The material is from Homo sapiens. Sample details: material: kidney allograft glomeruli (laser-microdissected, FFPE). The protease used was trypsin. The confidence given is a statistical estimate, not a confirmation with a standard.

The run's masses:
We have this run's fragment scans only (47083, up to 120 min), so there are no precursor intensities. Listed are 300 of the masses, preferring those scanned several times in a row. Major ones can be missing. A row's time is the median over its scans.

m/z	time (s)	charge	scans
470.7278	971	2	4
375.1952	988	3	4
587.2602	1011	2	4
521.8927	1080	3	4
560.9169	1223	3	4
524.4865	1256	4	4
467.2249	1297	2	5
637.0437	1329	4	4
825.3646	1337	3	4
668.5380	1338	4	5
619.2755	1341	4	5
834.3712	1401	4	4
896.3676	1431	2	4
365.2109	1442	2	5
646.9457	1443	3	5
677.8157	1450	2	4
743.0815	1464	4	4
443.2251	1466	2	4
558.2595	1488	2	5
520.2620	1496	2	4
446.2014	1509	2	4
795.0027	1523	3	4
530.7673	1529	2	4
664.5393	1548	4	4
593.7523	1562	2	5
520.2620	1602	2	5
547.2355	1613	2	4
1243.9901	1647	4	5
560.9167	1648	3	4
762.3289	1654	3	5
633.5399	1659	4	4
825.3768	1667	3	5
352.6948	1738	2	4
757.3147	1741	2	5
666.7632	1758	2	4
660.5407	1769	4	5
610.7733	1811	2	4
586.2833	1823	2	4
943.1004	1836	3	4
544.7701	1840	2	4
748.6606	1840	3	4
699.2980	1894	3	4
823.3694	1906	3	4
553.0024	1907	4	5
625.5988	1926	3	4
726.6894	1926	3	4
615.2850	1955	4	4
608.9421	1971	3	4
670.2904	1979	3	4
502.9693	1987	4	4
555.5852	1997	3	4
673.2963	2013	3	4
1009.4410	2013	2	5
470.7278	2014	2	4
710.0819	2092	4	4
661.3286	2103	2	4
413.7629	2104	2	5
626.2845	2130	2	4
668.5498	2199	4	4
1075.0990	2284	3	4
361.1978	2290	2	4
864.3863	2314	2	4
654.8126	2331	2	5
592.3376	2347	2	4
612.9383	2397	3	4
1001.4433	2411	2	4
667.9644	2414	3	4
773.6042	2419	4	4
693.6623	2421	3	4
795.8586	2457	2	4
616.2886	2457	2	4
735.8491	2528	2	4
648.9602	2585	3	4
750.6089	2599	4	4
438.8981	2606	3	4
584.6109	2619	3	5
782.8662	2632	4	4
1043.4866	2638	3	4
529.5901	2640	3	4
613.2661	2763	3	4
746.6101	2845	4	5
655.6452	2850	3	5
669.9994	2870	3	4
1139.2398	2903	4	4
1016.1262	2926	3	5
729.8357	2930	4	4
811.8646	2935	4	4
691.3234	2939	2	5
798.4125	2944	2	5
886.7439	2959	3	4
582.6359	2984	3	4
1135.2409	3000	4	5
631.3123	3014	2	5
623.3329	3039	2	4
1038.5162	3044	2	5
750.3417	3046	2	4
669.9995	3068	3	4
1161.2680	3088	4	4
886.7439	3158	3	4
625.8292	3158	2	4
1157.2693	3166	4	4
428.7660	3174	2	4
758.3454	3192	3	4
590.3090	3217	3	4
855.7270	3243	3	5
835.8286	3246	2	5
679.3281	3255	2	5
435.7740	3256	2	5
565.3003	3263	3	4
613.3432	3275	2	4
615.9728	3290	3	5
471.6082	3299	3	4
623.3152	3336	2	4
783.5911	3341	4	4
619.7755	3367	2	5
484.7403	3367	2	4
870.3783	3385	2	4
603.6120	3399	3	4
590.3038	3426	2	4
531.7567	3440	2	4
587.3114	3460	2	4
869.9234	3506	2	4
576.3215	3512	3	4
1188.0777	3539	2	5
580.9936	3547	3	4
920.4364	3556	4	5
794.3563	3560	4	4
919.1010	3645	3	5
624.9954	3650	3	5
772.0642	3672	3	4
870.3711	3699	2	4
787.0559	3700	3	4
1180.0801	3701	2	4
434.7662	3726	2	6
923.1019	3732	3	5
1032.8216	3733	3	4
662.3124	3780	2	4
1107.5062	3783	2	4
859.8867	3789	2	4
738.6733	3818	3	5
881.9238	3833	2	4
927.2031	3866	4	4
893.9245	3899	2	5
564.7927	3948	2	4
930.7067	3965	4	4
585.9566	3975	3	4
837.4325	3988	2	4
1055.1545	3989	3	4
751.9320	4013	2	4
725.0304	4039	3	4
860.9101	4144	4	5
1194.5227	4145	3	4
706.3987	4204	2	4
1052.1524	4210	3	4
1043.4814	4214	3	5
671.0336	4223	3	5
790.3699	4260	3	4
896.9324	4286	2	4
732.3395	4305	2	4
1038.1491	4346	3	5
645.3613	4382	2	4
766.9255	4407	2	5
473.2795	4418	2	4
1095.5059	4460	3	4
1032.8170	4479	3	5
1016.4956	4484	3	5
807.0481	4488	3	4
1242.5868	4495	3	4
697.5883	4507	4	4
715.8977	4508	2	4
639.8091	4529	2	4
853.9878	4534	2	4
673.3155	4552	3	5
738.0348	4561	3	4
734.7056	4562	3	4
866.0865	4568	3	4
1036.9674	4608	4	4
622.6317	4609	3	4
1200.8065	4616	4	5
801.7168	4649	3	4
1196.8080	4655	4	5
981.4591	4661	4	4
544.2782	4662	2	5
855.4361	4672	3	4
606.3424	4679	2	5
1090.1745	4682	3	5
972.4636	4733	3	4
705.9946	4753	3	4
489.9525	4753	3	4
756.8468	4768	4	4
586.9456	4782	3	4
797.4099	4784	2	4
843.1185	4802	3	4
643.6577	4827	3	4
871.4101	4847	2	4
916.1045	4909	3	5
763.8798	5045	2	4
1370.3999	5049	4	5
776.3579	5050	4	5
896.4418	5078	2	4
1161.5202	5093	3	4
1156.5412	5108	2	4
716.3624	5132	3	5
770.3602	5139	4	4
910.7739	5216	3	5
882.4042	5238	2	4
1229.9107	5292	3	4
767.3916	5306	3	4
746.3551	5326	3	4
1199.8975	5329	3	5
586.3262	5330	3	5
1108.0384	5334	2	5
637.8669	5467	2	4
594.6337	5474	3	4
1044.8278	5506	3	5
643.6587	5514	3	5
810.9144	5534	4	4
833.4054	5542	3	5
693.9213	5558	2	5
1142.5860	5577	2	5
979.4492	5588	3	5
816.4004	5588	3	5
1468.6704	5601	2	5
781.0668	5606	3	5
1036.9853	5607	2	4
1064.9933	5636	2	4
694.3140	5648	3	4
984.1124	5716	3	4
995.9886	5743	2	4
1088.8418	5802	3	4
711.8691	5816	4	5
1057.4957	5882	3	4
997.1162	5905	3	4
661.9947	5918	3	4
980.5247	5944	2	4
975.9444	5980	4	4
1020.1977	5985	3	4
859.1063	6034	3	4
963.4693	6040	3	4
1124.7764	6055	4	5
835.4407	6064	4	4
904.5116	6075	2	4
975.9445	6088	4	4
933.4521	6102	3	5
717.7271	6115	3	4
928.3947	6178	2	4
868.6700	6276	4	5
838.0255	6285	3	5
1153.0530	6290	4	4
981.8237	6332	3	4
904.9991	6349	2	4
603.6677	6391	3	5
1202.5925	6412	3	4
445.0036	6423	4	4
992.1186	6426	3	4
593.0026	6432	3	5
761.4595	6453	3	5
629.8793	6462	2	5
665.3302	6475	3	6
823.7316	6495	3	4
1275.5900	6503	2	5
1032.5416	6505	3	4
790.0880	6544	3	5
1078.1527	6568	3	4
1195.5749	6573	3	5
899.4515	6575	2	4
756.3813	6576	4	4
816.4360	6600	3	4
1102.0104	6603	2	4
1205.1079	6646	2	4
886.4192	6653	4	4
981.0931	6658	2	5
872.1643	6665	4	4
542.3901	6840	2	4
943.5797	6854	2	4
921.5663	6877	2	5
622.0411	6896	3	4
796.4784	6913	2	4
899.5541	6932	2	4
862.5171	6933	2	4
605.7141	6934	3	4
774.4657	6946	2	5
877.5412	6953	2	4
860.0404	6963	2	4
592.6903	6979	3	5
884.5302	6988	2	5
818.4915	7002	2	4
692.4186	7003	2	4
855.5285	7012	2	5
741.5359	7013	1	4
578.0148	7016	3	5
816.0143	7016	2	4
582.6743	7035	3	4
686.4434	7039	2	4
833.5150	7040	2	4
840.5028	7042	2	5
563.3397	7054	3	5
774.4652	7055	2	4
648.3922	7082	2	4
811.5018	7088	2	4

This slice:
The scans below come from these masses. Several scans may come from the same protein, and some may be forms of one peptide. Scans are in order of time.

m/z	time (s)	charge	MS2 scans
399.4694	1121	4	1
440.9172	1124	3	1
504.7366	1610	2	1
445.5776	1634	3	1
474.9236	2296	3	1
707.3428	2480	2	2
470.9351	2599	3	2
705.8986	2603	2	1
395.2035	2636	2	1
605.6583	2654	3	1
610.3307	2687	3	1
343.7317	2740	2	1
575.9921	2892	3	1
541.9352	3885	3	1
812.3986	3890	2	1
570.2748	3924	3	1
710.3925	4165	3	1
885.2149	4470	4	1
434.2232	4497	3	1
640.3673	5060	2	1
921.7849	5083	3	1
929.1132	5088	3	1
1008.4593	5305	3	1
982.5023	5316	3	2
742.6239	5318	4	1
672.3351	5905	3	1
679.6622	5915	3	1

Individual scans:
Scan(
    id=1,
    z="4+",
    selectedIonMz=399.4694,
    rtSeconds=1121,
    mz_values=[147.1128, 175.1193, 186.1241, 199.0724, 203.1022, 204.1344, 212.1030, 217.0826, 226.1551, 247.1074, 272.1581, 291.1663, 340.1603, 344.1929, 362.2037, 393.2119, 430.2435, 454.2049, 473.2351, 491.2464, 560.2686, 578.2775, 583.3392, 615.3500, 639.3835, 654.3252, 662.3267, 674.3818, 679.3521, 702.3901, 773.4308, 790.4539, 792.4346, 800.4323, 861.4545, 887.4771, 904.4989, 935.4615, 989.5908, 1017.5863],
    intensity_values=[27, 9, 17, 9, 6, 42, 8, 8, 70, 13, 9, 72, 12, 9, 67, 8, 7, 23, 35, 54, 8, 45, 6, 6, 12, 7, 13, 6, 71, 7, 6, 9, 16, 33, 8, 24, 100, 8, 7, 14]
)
Candidate: PKPKPNQNLSEASGK (confidence 99%)
Interpreted peaks:
| m/z | ion |
|---|---|
| 904.4989 | b8 |
| 291.1663 | y3 |
| 679.3521 | int. PKPNQN |
| 226.1551 | b2 |
| 362.2037 | y4 |
| 491.2464 | y5 |
| 578.2775 | y6 |
| 204.1344 | y2 |
| 473.2351 | y5-18 |
| 147.1128 | y1 |
| 887.4771 | b8-17 |
| 454.2049 | int. PNQN |
| 186.1241 | y2-18 |
| 1017.5863 | b9 |
| 340.1603 | int. PNQ |
| 344.1929 | y4-18 |
| 790.4539 | b7 |
| 199.0724 | int. SE-18 |
| 217.0826 | int. SE |
| 560.2686 | y6-18 |
| 212.1030 | int. PN |
| 654.3252 | int. PNQNLS |
| 989.5908 | a9 |
| 773.4308 | b7-17 |

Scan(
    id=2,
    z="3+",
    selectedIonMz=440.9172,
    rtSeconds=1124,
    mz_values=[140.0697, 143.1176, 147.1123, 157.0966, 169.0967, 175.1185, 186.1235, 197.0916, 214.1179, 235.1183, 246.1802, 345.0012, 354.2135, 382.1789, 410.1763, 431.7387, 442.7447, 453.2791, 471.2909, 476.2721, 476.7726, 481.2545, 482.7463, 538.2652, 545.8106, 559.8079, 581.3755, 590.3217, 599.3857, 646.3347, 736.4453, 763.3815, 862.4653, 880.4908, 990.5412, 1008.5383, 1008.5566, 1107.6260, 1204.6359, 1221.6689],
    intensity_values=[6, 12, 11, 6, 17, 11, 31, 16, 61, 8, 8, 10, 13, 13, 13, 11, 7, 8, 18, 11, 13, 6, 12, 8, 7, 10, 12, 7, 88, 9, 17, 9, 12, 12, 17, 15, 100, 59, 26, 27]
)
Candidate: VNVGAGSHPNK[+14.0157]VK (confidence 85%)
Interpreted peaks:
| m/z | ion |
|---|---|
| 1008.5566 | y10 |
| 599.3857 | y5 |
| 214.1179 | b2 |
| 1107.6260 | y11 |
| 186.1235 | a2 |
| 1221.6689 | y12 |
| 1204.6359 | y12-17 |
| 736.4453 | y6 |
| 990.5412 | y10-18 |
| 197.0916 | b2-17 |
| 354.2135 | int. PNK[+14.0157] |
| 476.7726 | y9(2+) M+1 |
| 880.4908 | y8 |
| 147.1123 | y1 |
| 476.2721 | y9(2+) |
| 235.1183 | int. HP |
| 453.2791 | int. PNK[+14.0157]V |
| 246.1802 | y2 |
| 157.0966 | int. VG |

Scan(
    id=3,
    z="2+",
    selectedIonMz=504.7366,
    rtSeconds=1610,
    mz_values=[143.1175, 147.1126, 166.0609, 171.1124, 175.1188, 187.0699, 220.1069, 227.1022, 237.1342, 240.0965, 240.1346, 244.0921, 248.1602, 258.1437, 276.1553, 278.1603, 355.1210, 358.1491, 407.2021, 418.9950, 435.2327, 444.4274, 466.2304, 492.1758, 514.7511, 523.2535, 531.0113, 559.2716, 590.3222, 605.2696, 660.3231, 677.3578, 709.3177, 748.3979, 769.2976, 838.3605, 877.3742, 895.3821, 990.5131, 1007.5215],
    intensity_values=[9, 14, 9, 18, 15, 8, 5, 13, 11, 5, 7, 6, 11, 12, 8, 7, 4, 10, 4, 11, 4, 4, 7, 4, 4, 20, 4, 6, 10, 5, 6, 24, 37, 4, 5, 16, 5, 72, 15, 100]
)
Candidate: LGEGEGSMTK (confidence 99%)
Interpreted peaks:
| m/z | ion |
|---|---|
| 895.3821 | y9 |
| 709.3177 | y7 |
| 523.2535 | y5 |
| 171.1124 | b2 |
| 838.3605 | y8 |
| 147.1126 | y1 |
| 248.1602 | y2 |
| 143.1175 | a2 |
| 466.2304 | y4 |
| 244.0921 | int. GEG |
| 877.3742 | y9-18 |

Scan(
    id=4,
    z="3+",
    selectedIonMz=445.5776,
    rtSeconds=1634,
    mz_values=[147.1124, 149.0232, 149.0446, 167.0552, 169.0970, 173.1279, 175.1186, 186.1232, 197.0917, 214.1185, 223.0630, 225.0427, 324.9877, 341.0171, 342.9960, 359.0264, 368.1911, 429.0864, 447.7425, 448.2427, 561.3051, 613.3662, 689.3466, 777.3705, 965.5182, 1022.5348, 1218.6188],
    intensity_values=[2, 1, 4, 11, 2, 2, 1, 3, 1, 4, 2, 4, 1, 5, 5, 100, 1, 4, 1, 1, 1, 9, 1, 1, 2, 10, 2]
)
Against scan 2, the neutral mass is about 13.98 Da heavier. Shared peaks include scan 2's b2 and y1. Shifted by that mass: that scan's y5 to 613.3662, y10 to 1022.5348.
Candidate: VNVGAGSHPNK[+27.9949]VK (confidence 85%)
Interpreted peaks:
| m/z | ion |
|---|---|
| 1022.5348 | y10 |
| 613.3662 | y5 |
| 214.1185 | b2 |
| 186.1232 | a2 |
| 965.5182 | y9 |
| 1218.6188 | y12-17 |
| 147.1124 | y1 |
| 197.0917 | b2-17 |
| 561.3051 | y11(2+) |
| 448.2427 | y8(2+) M+1 |
| 447.7425 | y8(2+) |

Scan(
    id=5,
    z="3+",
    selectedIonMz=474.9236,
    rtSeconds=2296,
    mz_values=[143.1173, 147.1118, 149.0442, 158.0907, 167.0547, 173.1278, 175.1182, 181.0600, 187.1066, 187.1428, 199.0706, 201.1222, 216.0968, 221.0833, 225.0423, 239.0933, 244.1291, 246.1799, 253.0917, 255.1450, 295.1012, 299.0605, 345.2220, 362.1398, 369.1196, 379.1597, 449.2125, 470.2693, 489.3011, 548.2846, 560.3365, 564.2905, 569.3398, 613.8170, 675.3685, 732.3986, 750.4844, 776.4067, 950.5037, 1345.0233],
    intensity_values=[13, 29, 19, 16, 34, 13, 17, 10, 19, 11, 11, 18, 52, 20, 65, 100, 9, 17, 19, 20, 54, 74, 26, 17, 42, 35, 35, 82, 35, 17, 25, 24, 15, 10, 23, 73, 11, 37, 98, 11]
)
Candidate: VPVHDVTDASK[+27.9949]VK (confidence 80%) / VPVHDVTDAS[+27.9949]KVK (confidence 5%)
Interpreted peaks (first sequence):
| m/z | ion |
|---|---|
| 776.4067 | y7 |
| 489.3011 | y4 |
| 147.1118 | y1 |
| 560.3365 | y5 |
| 564.2905 | y10(2+) |
| 675.3685 | y6 |
| 548.2846 | b5 |
| 246.1799 | y2 |
| 613.8170 | y11(2+) |

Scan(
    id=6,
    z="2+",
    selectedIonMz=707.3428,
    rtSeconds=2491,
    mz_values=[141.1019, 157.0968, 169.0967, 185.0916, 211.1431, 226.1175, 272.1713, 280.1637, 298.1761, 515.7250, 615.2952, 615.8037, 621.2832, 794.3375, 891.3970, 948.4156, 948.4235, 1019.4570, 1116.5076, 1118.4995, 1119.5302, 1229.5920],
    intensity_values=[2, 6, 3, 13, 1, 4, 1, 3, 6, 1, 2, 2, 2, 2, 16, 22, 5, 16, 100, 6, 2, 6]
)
Candidate: SPLPAGPSSC[+57.0215]TSPR (confidence 99%)
Interpreted peaks:
| m/z | ion |
|---|---|
| 1116.5076 | y11 |
| 1019.4570 | y10 |
| 891.3970 | y8 |
| 185.0916 | b2 |
| 157.0968 | a2 |
| 298.1761 | b3 |
| 1229.5920 | y12 |
| 948.4235 | y9 |
| 226.1175 | int. PAG |
| 169.0967 | int. PA |
| 280.1637 | b3-18 |
| 141.1019 | int. PA-28 |
| 794.3375 | y7 |
| 615.2952 | y12(2+) |
| 272.1713 | y2 |
| 211.1431 | int. PL |

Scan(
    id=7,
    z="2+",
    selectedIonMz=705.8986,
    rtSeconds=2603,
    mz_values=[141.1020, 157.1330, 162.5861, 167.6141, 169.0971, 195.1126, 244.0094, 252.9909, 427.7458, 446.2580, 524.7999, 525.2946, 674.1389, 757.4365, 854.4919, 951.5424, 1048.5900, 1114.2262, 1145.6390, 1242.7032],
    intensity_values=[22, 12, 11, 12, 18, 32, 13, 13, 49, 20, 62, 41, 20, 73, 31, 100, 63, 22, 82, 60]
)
Candidate: APPPPPPPPPPPPR (confidence 90%)
Interpreted peaks:
| m/z | ion |
|---|---|
| 951.5424 | y9 |
| 1145.6390 | y11 |
| 757.4365 | y7 |
| 1048.5900 | y10 |
| 524.7999 | y10(2+) |
| 1242.7032 | y12 |
| 427.7458 | y8(2+) |
| 195.1126 | int. PP |
| 854.4919 | y8 |
| 141.1020 | a2 |
| 169.0971 | b2 |

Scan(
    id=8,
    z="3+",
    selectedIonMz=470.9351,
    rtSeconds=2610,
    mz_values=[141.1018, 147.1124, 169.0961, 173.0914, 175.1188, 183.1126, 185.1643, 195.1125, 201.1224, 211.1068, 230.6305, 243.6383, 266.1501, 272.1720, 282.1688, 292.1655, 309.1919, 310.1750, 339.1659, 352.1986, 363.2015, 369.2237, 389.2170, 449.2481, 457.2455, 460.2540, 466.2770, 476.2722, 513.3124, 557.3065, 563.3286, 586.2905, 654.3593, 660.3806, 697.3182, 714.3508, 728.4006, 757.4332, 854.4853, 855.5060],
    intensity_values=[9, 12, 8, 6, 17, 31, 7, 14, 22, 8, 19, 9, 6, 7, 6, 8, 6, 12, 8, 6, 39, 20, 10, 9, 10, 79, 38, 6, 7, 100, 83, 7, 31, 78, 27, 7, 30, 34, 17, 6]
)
Same neutral mass as scan 7, in a different charge state and at about the same time. The peaks in common include scan 7's b2, y7 and y8.
Candidate: APPPPPPPPPPPPR (confidence 98%)
Interpreted peaks:
| m/z | ion |
|---|---|
| 557.3065 | b6 |
| 563.3286 | y5 |
| 460.2540 | b5 |
| 660.3806 | y6 |
| 363.2015 | b4 |
| 466.2770 | y4 |
| 757.4332 | y7 |
| 654.3593 | b7 |
| 369.2237 | y3 |
| 175.1188 | y1 |
| 854.4853 | y8 |
| 195.1125 | int. PP |
| 389.2170 | int. PPPP |
| 141.1018 | a2 |
| 449.2481 | y4-17 |
| 292.1655 | int. PPP |
| 169.0961 | b2 |
| 272.1720 | y2 |
| 476.2722 | y9(2+) |
| 266.1501 | b3 |
| 352.1986 | y3-17 |
| 282.1688 | y5(2+) |

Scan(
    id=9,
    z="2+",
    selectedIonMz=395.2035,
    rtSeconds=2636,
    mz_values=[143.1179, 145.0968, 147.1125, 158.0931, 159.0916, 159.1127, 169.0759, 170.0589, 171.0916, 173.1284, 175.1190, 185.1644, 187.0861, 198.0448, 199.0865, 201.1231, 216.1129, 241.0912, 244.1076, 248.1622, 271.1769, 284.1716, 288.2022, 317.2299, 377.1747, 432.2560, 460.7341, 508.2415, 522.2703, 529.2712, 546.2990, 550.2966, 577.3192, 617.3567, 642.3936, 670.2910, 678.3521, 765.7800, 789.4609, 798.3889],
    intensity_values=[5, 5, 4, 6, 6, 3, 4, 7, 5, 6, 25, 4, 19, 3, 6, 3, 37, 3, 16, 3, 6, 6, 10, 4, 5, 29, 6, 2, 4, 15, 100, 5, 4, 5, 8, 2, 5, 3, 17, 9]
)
Candidate: GWNGSLR (confidence 95%)
Interpreted peaks:
| m/z | ion |
|---|---|
| 546.2990 | y5 |
| 216.1129 | a2 |
| 432.2560 | y4 |
| 175.1190 | y1 |
| 244.1076 | b2 |
| 529.2712 | y5-17 |
| 288.2022 | y2 |
| 159.0916 | immonium W |
| 158.0931 | y1-17 |
| 173.1284 | int. SL-28 |
| 271.1769 | y2-17 |
| 201.1231 | int. SL |

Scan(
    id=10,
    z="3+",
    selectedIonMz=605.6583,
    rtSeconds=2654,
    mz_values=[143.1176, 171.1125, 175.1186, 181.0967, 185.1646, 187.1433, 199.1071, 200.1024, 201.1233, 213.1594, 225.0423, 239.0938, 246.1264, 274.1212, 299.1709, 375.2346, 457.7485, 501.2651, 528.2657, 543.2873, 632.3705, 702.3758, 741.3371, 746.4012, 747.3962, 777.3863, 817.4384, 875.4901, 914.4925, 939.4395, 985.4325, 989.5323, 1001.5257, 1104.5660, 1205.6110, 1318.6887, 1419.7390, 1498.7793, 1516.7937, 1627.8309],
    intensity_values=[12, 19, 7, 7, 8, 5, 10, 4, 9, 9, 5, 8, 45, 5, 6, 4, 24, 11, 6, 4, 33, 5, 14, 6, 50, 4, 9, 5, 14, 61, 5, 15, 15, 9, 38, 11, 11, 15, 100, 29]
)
Candidate: VAQPTITDNKDGTVTVR (confidence 99%)
Interpreted peaks:
| m/z | ion |
|---|---|
| 1516.7937 | y14 |
| 747.3962 | y7 |
| 1205.6110 | y11 |
| 632.3705 | y6 |
| 1627.8309 | y15-17 |
| 171.1125 | b2 |
| 1498.7793 | y14-18 |
| 989.5323 | y9 |
| 143.1176 | a2 |
| 1419.7390 | y13 |
| 1318.6887 | y12 |
| 199.1071 | int. PT |
| 1104.5660 | y10 |
| 201.1233 | int. TV |
| 175.1186 | y1 |
| 181.0967 | int. PT-18 |
| 299.1709 | b3 |
| 528.2657 | int. PTITD |
| 875.4901 | y8 |
| 375.2346 | y3 |
| 200.1024 | int. AQ |

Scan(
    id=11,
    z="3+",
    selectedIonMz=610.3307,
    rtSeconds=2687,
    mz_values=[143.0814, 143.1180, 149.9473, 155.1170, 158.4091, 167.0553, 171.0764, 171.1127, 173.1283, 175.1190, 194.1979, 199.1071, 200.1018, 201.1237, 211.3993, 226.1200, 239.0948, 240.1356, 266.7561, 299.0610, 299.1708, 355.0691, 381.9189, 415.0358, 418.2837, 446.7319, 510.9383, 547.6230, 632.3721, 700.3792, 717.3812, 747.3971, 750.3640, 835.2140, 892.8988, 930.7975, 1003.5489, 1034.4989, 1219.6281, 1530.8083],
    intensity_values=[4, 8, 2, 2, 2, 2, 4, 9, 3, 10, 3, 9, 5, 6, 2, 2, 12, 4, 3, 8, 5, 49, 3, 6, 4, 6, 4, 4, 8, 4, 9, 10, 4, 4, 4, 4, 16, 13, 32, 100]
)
Compared with scan 10, this peptide measures about 14.02 Da heavier. Recurring here: scan 10's b2, b3, y1, y6 and y7. Moved by the same mass: scan 10's y9 to 1003.5489, y11 to 1219.6281, y14 to 1530.8083.
Candidate: VAQPTITDNK[+14.0157]DGTVTVR (confidence 85%)
Interpreted peaks:
| m/z | ion |
|---|---|
| 1530.8083 | y14 |
| 1219.6281 | y11 |
| 1003.5489 | y9 |
| 747.3971 | y7 |
| 175.1190 | y1 |
| 171.1127 | b2 |
| 717.3812 | y13(2+) |
| 199.1071 | int. PT |
| 632.3721 | y6 |
| 143.1180 | a2 |
| 201.1237 | int. TV |
| 299.1708 | b3 |
| 200.1018 | int. AQ |
| 510.9383 | y14(3+) |
| 173.1283 | int. TV-28 |
| 226.1200 | int. QP |

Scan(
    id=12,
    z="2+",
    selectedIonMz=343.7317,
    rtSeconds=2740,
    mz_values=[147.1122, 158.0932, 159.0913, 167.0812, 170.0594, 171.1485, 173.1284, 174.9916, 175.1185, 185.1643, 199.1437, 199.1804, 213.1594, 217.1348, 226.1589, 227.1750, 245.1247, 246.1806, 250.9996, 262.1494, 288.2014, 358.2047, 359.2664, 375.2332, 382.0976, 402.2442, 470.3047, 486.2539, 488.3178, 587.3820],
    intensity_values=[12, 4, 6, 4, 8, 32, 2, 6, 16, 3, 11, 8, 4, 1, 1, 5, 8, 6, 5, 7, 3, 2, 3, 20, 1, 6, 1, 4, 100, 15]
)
Candidate: VVGGKVK (confidence 90%)
Interpreted peaks:
| m/z | ion |
|---|---|
| 488.3178 | y5 |
| 171.1485 | a2 |
| 587.3820 | y6 |
| 147.1122 | y1 |
| 199.1437 | b2 |
| 246.1806 | y2 |

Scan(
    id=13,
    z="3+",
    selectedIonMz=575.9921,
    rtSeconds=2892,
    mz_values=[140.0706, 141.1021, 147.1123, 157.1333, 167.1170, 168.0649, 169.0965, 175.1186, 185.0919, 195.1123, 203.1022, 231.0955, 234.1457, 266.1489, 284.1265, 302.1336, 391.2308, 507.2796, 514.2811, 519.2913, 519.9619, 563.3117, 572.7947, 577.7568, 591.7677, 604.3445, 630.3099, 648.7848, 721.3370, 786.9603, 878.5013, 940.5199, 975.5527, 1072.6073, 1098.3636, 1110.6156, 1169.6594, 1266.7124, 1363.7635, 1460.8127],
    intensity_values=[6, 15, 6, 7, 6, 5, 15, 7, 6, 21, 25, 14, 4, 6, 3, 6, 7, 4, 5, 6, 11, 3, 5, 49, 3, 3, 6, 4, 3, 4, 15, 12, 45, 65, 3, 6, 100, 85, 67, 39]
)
Relative to scan 8, this peptide measures about 315.17 Da heavier. Shared peaks include that scan's b2, b3 and y1. Shifted by that mass: scan 8's y5 to 878.5013 (y7 here), y6 to 975.5527 (y8 here), y7 to 1072.6073 (y9 here), y8 to 1169.6594 (y10 here).
Candidate: APPPPPPPPPPPPR[+28.0313]MR (confidence 80%)
Interpreted peaks:
| m/z | ion |
|---|---|
| 1169.6594 | y10 |
| 1266.7124 | y11 |
| 1363.7635 | y12 |
| 1072.6073 | y9 |
| 975.5527 | y8 |
| 1460.8127 | y13 |
| 195.1123 | int. PP |
| 169.0965 | b2 |
| 878.5013 | y7 |
| 141.1021 | a2 |
| 519.9619 | y14(3+) |
| 175.1186 | y1 |
| 391.2308 | y6(2+) |
| 167.1170 | int. PP-28 |
| 266.1489 | b3 |

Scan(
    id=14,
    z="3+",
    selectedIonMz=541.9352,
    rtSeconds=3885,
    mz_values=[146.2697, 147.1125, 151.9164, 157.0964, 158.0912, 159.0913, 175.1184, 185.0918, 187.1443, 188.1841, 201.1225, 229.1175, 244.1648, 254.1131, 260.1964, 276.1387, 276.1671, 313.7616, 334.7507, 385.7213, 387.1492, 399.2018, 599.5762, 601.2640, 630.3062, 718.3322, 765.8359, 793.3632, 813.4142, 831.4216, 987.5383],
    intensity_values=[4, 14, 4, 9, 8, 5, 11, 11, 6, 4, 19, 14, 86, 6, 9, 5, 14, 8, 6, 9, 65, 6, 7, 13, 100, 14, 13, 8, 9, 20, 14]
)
Candidate: SPPSYSVLYPSSDPK (confidence 90%)
Interpreted peaks:
| m/z | ion |
|---|---|
| 630.3062 | y6 |
| 244.1648 | y2 |
| 387.1492 | int. PSSD |
| 831.4216 | b8 |
| 147.1125 | y1 |
| 718.3322 | b7 |
| 601.2640 | b6-18 |
| 185.0918 | b2 |
| 157.0964 | a2 |
| 813.4142 | b8-18 |
| 793.3632 | y7 |

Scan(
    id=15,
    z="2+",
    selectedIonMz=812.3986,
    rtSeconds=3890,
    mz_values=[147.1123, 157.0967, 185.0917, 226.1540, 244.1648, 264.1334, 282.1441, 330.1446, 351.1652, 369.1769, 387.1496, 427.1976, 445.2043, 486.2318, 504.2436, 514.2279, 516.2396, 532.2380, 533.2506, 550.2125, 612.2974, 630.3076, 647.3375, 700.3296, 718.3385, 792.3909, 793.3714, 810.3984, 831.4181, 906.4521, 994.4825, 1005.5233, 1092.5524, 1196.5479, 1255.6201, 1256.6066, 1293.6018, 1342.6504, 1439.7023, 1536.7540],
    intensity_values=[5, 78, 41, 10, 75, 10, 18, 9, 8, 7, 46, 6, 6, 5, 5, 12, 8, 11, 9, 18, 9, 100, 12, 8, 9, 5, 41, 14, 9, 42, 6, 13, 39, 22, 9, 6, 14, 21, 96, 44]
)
Same neutral mass as scan 14, in a different charge state and at about the same time. Shared peaks include that scan's b2, b7, b8, y1, y2, y6 and y7.
Candidate: SPPSYSVLYPSSDPK (confidence 99%)
Interpreted peaks:
| m/z | ion |
|---|---|
| 630.3076 | y6 |
| 1439.7023 | y13 |
| 157.0967 | a2 |
| 244.1648 | y2 |
| 387.1496 | int. PSSD |
| 1536.7540 | y14 |
| 906.4521 | y8 |
| 793.3714 | y7 |
| 185.0917 | b2 |
| 1092.5524 | y10 |
| 1342.6504 | y12 |
| 282.1441 | b3 |
| 1005.5233 | y9 |
| 514.2279 | b5-18 |
| 647.3375 | int. PSYSVL |
| 532.2380 | b5 |
| 264.1334 | b3-18 |
| 226.1540 | y2-18 |
| 1255.6201 | y11 |
| 831.4181 | b8 |
| 718.3385 | b7 |
| 533.2506 | y5 |
| 612.2974 | y6-18 |
| 700.3296 | b7-18 |
| 351.1652 | b4-18 |
| 369.1769 | b4 |
| 994.4825 | b9 |
| 445.2043 | int. PPSY |
| 504.2436 | a5 |
| 147.1123 | y1 |

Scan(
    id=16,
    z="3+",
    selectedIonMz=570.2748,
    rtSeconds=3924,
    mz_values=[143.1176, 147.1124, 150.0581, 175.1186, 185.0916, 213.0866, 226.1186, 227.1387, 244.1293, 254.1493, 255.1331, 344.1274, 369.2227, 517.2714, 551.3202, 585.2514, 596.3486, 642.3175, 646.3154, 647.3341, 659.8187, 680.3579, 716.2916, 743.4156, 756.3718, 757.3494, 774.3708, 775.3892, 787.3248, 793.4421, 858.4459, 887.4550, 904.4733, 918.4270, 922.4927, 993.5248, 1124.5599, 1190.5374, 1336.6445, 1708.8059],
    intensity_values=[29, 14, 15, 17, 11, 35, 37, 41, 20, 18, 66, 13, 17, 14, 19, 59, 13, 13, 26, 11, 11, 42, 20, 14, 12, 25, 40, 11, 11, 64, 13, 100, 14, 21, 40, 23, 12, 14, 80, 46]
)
Candidate: no confident match

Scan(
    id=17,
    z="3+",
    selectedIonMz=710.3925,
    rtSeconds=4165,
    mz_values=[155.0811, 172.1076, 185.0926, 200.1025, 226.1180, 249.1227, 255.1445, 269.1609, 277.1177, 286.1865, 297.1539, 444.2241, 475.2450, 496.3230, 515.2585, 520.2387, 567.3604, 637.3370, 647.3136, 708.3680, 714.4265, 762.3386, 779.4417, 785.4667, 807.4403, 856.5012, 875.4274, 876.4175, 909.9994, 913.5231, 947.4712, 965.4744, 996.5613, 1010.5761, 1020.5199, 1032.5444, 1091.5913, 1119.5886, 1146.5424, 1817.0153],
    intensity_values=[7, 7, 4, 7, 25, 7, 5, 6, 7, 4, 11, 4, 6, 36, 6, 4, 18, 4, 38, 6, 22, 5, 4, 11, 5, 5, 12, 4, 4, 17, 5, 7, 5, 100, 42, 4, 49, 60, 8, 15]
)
Candidate: SPQPARPGSAAVPGAAFAPIPR[+14.0157] (confidence 90%)
Interpreted peaks:
| m/z | ion |
|---|---|
| 1010.5761 | y10 |
| 1119.5886 | b12 |
| 1091.5913 | a12 |
| 1020.5199 | b11 |
| 496.3230 | y4 |
| 226.1180 | int. PQ |
| 714.4265 | y6 |
| 567.3604 | y5 |
| 913.5231 | y9 |
| 1817.0153 | y19 |
| 297.1539 | int. QPA |
| 785.4667 | y7 |
| 155.0811 | int. PG |
| 172.1076 | y1-17 |
| 200.1025 | int. GAA |
| 515.2585 | int. PGAAFA |
| 708.3680 | b16(2+) |
| 475.2450 | b10(2+) |
| 269.1609 | y2-17 |
| 856.5012 | y8 |
| 444.2241 | int. PGAAF |
| 286.1865 | y2 |
| 637.3370 | b6 |
| 185.0926 | b2 |

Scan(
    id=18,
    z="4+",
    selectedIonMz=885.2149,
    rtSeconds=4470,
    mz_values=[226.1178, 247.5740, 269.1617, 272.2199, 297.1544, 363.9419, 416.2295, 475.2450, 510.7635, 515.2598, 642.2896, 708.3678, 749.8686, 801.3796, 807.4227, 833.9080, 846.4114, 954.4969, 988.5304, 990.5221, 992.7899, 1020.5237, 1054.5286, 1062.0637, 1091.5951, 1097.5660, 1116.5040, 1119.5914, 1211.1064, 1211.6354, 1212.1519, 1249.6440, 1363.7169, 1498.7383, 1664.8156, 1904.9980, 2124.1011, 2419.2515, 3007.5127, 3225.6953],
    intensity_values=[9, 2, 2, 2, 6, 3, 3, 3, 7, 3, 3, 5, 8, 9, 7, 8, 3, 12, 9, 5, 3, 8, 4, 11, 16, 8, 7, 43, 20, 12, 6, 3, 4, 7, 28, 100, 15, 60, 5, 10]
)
Candidate: SPQPARPGSAAVPGAAFAPIPR[+28.0313]SPLPAGPSSC[+57.0215]TSPR (confidence 30%)
Interpreted peaks:
| m/z | ion |
|---|---|
| 1904.9980 | y18 |
| 2419.2515 | y24 |
| 1119.5914 | b12 |
| 1091.5951 | a12 |
| 1062.0637 | y20(2+) |
| 3225.6953 | y33 |
| 988.5304 | y19(2+) |
| 226.1178 | int. PQ |
| 1020.5237 | b11 |
| 1097.5660 | y21(2+) |
| 1116.5040 | y11 |
| 510.7635 | b11(2+) |
| 297.1544 | int. QPA |
| 708.3678 | b16(2+) |
| 475.2450 | b10(2+) |
| 515.2598 | int. PGAAFA |

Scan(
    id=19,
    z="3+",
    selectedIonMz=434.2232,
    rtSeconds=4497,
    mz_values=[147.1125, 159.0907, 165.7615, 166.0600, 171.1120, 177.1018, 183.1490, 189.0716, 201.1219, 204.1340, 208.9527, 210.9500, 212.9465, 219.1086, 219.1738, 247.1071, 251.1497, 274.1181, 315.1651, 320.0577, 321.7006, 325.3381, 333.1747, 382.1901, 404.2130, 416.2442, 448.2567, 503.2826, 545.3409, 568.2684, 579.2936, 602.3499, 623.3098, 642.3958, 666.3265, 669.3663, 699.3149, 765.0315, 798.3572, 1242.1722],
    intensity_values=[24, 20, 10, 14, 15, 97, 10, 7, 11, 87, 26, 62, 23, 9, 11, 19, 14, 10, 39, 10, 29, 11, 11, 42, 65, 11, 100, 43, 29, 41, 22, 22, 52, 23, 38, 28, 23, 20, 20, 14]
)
Candidate: MLHWMVVAEGK (confidence 99%)
Interpreted peaks:
| m/z | ion |
|---|---|
| 204.1340 | y2 |
| 404.2130 | y4 |
| 503.2826 | y5 |
| 382.1901 | b3 |
| 568.2684 | b4 |
| 315.1651 | y3-18 |
| 147.1125 | y1 |
| 699.3149 | b5 |
| 602.3499 | y6 |
| 159.0907 | immonium W |
| 333.1747 | y3 |

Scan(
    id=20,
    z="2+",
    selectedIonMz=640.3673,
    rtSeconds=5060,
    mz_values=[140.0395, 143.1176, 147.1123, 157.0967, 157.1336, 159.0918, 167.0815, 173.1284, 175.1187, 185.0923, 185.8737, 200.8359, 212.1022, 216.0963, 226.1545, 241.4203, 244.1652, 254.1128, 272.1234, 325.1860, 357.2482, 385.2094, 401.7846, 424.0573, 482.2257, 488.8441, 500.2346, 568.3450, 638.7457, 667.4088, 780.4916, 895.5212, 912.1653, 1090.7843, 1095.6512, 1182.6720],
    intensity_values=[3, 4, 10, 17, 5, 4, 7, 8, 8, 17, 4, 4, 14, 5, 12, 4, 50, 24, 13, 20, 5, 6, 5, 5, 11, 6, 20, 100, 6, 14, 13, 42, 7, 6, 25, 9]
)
Candidate: PSSLDLVPNLPK (confidence 99%)
Interpreted peaks:
| m/z | ion |
|---|---|
| 568.3450 | y5 |
| 244.1652 | y2 |
| 895.5212 | y8 |
| 1095.6512 | y10 |
| 254.1128 | b3-18 |
| 325.1860 | int. PNL |
| 500.2346 | b5 |
| 157.0967 | a2 |
| 185.0923 | b2 |
| 212.1022 | int. PN |
| 667.4088 | y6 |
| 272.1234 | b3 |
| 780.4916 | y7 |
| 226.1545 | y2-18 |
| 482.2257 | b5-18 |
| 147.1123 | y1 |
| 1182.6720 | y11 |
| 167.0815 | b2-18 |
| 385.2094 | b4 |
| 357.2482 | y3 |

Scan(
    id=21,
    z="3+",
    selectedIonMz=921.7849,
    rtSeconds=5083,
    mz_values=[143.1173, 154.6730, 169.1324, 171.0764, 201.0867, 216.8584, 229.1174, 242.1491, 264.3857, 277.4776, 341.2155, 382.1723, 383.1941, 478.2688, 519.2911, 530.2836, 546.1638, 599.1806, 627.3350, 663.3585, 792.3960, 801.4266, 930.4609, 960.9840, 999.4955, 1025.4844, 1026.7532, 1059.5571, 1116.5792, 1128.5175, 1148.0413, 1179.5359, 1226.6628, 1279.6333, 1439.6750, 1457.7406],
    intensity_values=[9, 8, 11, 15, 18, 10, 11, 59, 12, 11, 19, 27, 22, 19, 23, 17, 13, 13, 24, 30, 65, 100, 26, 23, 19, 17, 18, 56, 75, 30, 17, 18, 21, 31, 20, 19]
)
Candidate: LQVEPAVDTSGVQC[+57.0215]YGPGIEGQGVFR (confidence 90%)
Interpreted peaks:
| m/z | ion |
|---|---|
| 1116.5792 | y11 |
| 792.3960 | y7 |
| 242.1491 | b2 |
| 1059.5571 | y10 |
| 1279.6333 | y12 |
| 663.3585 | y6 |
| 383.1941 | int. PAVD |
| 1439.6750 | y13 |
| 478.2688 | y4 |
| 341.2155 | b3 |
| 530.2836 | y10(2+) |
| 229.1174 | int. VE |

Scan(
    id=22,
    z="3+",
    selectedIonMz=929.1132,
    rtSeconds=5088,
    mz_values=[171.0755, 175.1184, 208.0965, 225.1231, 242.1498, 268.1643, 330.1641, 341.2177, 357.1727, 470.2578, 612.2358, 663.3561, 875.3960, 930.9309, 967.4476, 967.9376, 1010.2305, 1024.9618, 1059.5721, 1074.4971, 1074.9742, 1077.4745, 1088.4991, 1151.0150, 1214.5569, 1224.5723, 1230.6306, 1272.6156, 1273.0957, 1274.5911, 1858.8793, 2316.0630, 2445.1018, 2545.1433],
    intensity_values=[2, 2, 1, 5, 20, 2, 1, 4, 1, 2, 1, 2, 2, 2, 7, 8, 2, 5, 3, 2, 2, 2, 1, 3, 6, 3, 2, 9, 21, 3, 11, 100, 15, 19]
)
Candidate: LQVEPAVDTSGVQC[+57.0215]YGPGIEGQGVFR + a sodium ion in place of a proton (+21.982 Da) (site open) (confidence 40%)
Interpreted peaks:
| m/z | ion |
|---|---|
| 2316.0630 | y22 |
| 242.1498 | b2 |
| 2445.1018 | y23 |
| 1858.8793 | b18 |
| 1272.6156 | y24(2+) |
| 967.4476 | y18(2+) |
| 1214.5569 | y23-17(2+) |
| 225.1231 | b2-17 |
| 1024.9618 | y19(2+) |
| 341.2177 | b3 |
| 663.3561 | y6 |
| 470.2578 | b4 |
| 268.1643 | int. PAV |
| 1074.4971 | y20(2+) |
| 175.1184 | y1 |

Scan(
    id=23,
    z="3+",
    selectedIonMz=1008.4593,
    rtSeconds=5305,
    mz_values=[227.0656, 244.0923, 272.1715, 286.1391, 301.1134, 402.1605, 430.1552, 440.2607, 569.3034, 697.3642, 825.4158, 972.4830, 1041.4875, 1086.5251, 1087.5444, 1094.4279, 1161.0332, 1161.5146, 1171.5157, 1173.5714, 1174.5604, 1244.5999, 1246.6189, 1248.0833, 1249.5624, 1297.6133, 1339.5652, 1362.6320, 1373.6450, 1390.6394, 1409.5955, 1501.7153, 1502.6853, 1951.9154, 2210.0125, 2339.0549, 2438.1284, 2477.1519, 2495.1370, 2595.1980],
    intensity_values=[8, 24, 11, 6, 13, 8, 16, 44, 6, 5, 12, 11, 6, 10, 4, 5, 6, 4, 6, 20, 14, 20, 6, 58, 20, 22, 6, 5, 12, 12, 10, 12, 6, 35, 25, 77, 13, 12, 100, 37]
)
Candidate: DQGEVGVEEEPFALGAEASNFQQEPAPR with a sodium ion in place of a proton (+21.982 Da); the site is not settled (confidence 90%)
Interpreted peaks:
| m/z | ion |
|---|---|
| 2495.1370 | y23 |
| 2339.0549 | y21 |
| 1248.0833 | y23(2+) |
| 440.2607 | y4 |
| 2210.0125 | y20 |
| 244.0923 | b2 |
| 1297.6133 | y24(2+) |
| 1244.5999 | y11 |
| 1173.5714 | y10 |
| 430.1552 | b4 |
| 301.1134 | b3 |
| 2438.1284 | y22 |
| 1390.6394 | y26(2+) |
| 825.4158 | y7 |
| 2477.1519 | y23-18 |
| 1373.6450 | y12 |
| 1501.7153 | y14 |
| 972.4830 | y8 |
| 272.1715 | y2 |
| 1086.5251 | y9 |
| 1409.5955 | b13 |
| 227.0656 | b2-17 |
| 402.1605 | a4 |
| 286.1391 | int. GEV |
| 1161.0332 | y21-18(2+) |
| 569.3034 | y5 |
| 1094.4279 | b10 |
| 697.3642 | y6 |
| 1161.5146 | y21-17(2+) |

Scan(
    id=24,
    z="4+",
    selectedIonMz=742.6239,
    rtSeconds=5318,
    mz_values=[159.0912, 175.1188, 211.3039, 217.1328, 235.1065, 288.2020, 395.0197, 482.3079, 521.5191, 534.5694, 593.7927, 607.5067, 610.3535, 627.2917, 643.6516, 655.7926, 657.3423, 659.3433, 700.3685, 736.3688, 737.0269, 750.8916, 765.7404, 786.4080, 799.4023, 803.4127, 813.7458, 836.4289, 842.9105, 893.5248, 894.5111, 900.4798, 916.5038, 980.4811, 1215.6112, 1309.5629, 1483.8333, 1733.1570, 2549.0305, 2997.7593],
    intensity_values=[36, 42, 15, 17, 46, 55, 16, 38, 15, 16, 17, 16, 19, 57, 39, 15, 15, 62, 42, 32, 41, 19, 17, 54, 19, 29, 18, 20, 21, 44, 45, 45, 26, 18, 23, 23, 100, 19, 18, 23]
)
Candidate: FGGEHVPNSPFQVTALAGDQPSVQPPLR and a sodium ion in place of a proton (+21.982 Da), position not fixed by the fragments (confidence 40%)
Interpreted peaks:
| m/z | ion |
|---|---|
| 627.2917 | b6 |
| 288.2020 | y2 |
| 786.4080 | y15(2+) |
| 893.5248 | y8 |
| 700.3685 | y13(2+) |
| 175.1188 | y1 |
| 482.3079 | y4 |
| 1215.6112 | y11 |

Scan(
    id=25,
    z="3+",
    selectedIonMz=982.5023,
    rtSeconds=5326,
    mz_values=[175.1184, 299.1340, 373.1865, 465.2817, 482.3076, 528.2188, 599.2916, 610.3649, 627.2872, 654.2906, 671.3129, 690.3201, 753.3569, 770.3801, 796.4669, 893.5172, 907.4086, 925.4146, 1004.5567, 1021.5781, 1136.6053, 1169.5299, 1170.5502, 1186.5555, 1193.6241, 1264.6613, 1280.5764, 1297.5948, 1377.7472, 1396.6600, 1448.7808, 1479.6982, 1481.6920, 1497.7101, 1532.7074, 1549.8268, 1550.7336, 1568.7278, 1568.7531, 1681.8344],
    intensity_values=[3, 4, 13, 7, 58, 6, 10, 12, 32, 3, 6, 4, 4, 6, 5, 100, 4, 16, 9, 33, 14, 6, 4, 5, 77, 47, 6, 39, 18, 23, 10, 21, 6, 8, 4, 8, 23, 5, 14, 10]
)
Candidate: FGGEHVPNSPFQVTALAGDQPSVQPPLR (confidence 99%)
Interpreted peaks:
| m/z | ion |
|---|---|
| 893.5172 | y8 |
| 1193.6241 | y11 |
| 482.3076 | y4 |
| 1264.6613 | y12 |
| 1297.5948 | b12 |
| 1021.5781 | y9 |
| 627.2872 | b6 |
| 1396.6600 | b13 |
| 1550.7336 | b15-18 |
| 1479.6982 | b14-18 |
| 1377.7472 | y13 |
| 925.4146 | b9 |
| 1136.6053 | y10 |
| 1568.7531 | b15 |
| 373.1865 | int. PFQ |
| 610.3649 | y5 |
| 1681.8344 | b16 |
| 599.2916 | a6 |
| 1448.7808 | y14 |
| 1004.5567 | y9-17 |
| 1549.8268 | y15 |
| 1497.7101 | b14 |
| 465.2817 | y4-17 |
| 1280.5764 | b12-17 |
| 671.3129 | int. PNSPFQ |
| 528.2188 | b5 |
| 1169.5299 | b11 |
| 796.4669 | y7 |
| 907.4086 | b9-18 |
| 690.3201 | b13-17(2+) |
| 299.1340 | int. PNS |
| 175.1184 | y1 |

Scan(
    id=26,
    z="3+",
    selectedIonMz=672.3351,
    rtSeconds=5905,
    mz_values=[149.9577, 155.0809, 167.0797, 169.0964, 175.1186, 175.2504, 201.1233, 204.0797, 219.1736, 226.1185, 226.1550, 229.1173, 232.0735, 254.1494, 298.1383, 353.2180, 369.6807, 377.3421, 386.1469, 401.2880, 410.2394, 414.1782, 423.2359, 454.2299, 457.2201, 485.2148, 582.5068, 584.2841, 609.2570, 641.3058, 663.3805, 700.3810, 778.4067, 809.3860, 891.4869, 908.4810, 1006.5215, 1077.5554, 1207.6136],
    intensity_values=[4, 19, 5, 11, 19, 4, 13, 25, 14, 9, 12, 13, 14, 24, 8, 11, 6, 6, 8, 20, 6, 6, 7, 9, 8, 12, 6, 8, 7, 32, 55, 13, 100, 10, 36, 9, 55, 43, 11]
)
Candidate: C[+57.0215]APGVVGPAEADIDFDIIR (confidence 99%)
Interpreted peaks:
| m/z | ion |
|---|---|
| 778.4067 | y6 |
| 1006.5215 | y8 |
| 663.3805 | y5 |
| 1077.5554 | y9 |
| 891.4869 | y7 |
| 641.3058 | b7 |
| 204.0797 | a2 |
| 254.1494 | int. PGV |
| 401.2880 | y3 |
| 155.0809 | int. PG |
| 175.1186 | y1 |
| 232.0735 | b2 |
| 201.1233 | int. DI-28 |
| 229.1173 | int. DI |
| 485.2148 | b5 |
| 353.2180 | int. PGVV |
| 169.0964 | int. AP |
| 809.3860 | b9 |
| 226.1185 | int. APG |
| 457.2201 | a5 |
| 386.1469 | b4 |
| 584.2841 | b6 |
| 298.1383 | int. PAE |
| 410.2394 | int. PGVVG |

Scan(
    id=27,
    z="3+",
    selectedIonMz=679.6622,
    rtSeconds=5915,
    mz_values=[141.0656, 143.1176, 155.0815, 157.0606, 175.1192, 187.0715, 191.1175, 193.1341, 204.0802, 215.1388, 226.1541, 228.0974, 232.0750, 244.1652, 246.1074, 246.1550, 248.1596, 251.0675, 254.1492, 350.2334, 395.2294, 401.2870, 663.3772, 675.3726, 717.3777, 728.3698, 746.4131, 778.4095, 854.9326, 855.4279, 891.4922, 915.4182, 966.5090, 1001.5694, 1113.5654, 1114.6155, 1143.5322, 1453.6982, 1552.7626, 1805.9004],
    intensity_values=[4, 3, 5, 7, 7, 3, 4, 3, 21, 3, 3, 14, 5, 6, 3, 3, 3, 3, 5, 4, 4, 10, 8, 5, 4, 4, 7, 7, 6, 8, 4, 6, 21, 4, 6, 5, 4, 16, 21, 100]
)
Against scan 26, the neutral mass is about 21.98 Da heavier. Shared peaks include scan 26's b2, y1, y3, y5, y6 and y7.
Candidate: C[+57.0215]APGVVGPAEADIDFDIIR and a sodium ion in place of a proton (+21.982 Da), position not fixed by the fragments (confidence 90%)
Interpreted peaks:
| m/z | ion |
|---|---|
| 1805.9004 | y17 |
| 1552.7626 | y14 |
| 204.0802 | a2 |
| 1453.6982 | y13 |
| 401.2870 | y3 |
| 663.3772 | y5 |
| 855.4279 | y16(2+) M+1 |
| 175.1192 | y1 |
| 778.4095 | y6 |
| 854.9326 | y16(2+) |
| 232.0750 | b2 |
| 155.0815 | int. PG |
| 254.1492 | int. PGV |
| 891.4922 | y7 |
| 187.0715 | int. AD |

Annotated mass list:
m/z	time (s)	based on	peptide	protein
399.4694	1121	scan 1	PKPKPNQNLSEASGK	SYNPO (or a close relative)
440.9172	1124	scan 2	VNVGAGSHPNK[+14.0157]VK	FLNA
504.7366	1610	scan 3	LGEGEGSMTK	SNX6 (or a close relative)
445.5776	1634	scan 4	VNVGAGSHPNK[+27.9949]VK	FLNA
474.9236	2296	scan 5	VPVHDVTDASK[+27.9949]VK (site uncertain)	FLNA
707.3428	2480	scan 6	SPLPAGPSSC[+57.0215]TSPR	SYNPO
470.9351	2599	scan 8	APPPPPPPPPPPPR	SYNPO
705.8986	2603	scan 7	APPPPPPPPPPPPR	SYNPO
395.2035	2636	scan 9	GWNGSLR	SYNPO
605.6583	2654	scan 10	VAQPTITDNKDGTVTVR	FLNA
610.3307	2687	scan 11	VAQPTITDNK[+14.0157]DGTVTVR	FLNA
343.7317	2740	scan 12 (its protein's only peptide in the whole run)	VVGGKVK	CREBL2 (rests on one peptide)
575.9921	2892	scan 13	APPPPPPPPPPPPR[+28.0313]MR (uncertain)	SYNPO, if the peptide is right
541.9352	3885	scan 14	SPPSYSVLYPSSDPK	SYNPO (or a close relative)
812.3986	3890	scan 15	SPPSYSVLYPSSDPK	SYNPO (or a close relative)
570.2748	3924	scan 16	not assigned	-
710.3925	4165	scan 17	SPQPARPGSAAVPGAAFAPIPR[+14.0157]	SYNPO
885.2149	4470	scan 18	SPQPARPGSAAVPGAAFAPIPR[+28.0313]SPLPAGPSSC[+57.0215]TSPR (only a guess)	SYNPO, if the peptide is right
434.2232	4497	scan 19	MLHWMVVAEGK	PTPRO
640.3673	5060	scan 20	PSSLDLVPNLPK	SYNPO (or a close relative)
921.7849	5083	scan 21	LQVEPAVDTSGVQC[+57.0215]YGPGIEGQGVFR	FLNA
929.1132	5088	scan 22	LQVEPAVDTSGVQC[+57.0215]YGPGIEGQGVFR plus a sodium ion in place of a proton (+21.982 Da), site not determined (only a guess)	FLNA, if the peptide is right
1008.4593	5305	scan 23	DQGEVGVEEEPFALGAEASNFQQEPAPR, carrying a sodium ion in place of a proton (+21.982 Da) at an undetermined site	SYNPO (or a close relative)
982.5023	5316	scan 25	FGGEHVPNSPFQVTALAGDQPSVQPPLR	FLNA
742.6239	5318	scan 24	FGGEHVPNSPFQVTALAGDQPSVQPPLR with a sodium ion in place of a proton (+21.982 Da); the site is not settled (only a guess)	FLNA, if the peptide is right
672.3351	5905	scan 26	C[+57.0215]APGVVGPAEADIDFDIIR	FLNA
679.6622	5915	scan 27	C[+57.0215]APGVVGPAEADIDFDIIR + a sodium ion in place of a proton (+21.982 Da) (site open)	FLNA

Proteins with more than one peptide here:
- Scans 1, 6, 7, 8, 9, 14, 15, 17, 20 and 23: 8 peptides of Isoform 2 of Synaptopodin (SYNPO, Q8N3V7-2). These scans cover residues 336-350, 410-437, 465-479, 593-604, 788-801, 804-839 and 883-889 of its 903 residues. 4 of the peptides could also come from a close relative. Scans 13 and 18 may belong here too.
- Scans 2, 4, 5, 10, 11, 21, 25, 26 and 27: 6 peptides of Filamin-A (FLNA, P21333). These scans cover residues 761-773, 810-828, 1247-1272, 1440-1452, 1726-1753 and 1815-1831 of its 2647 residues. Scans 22 and 24 may belong here too.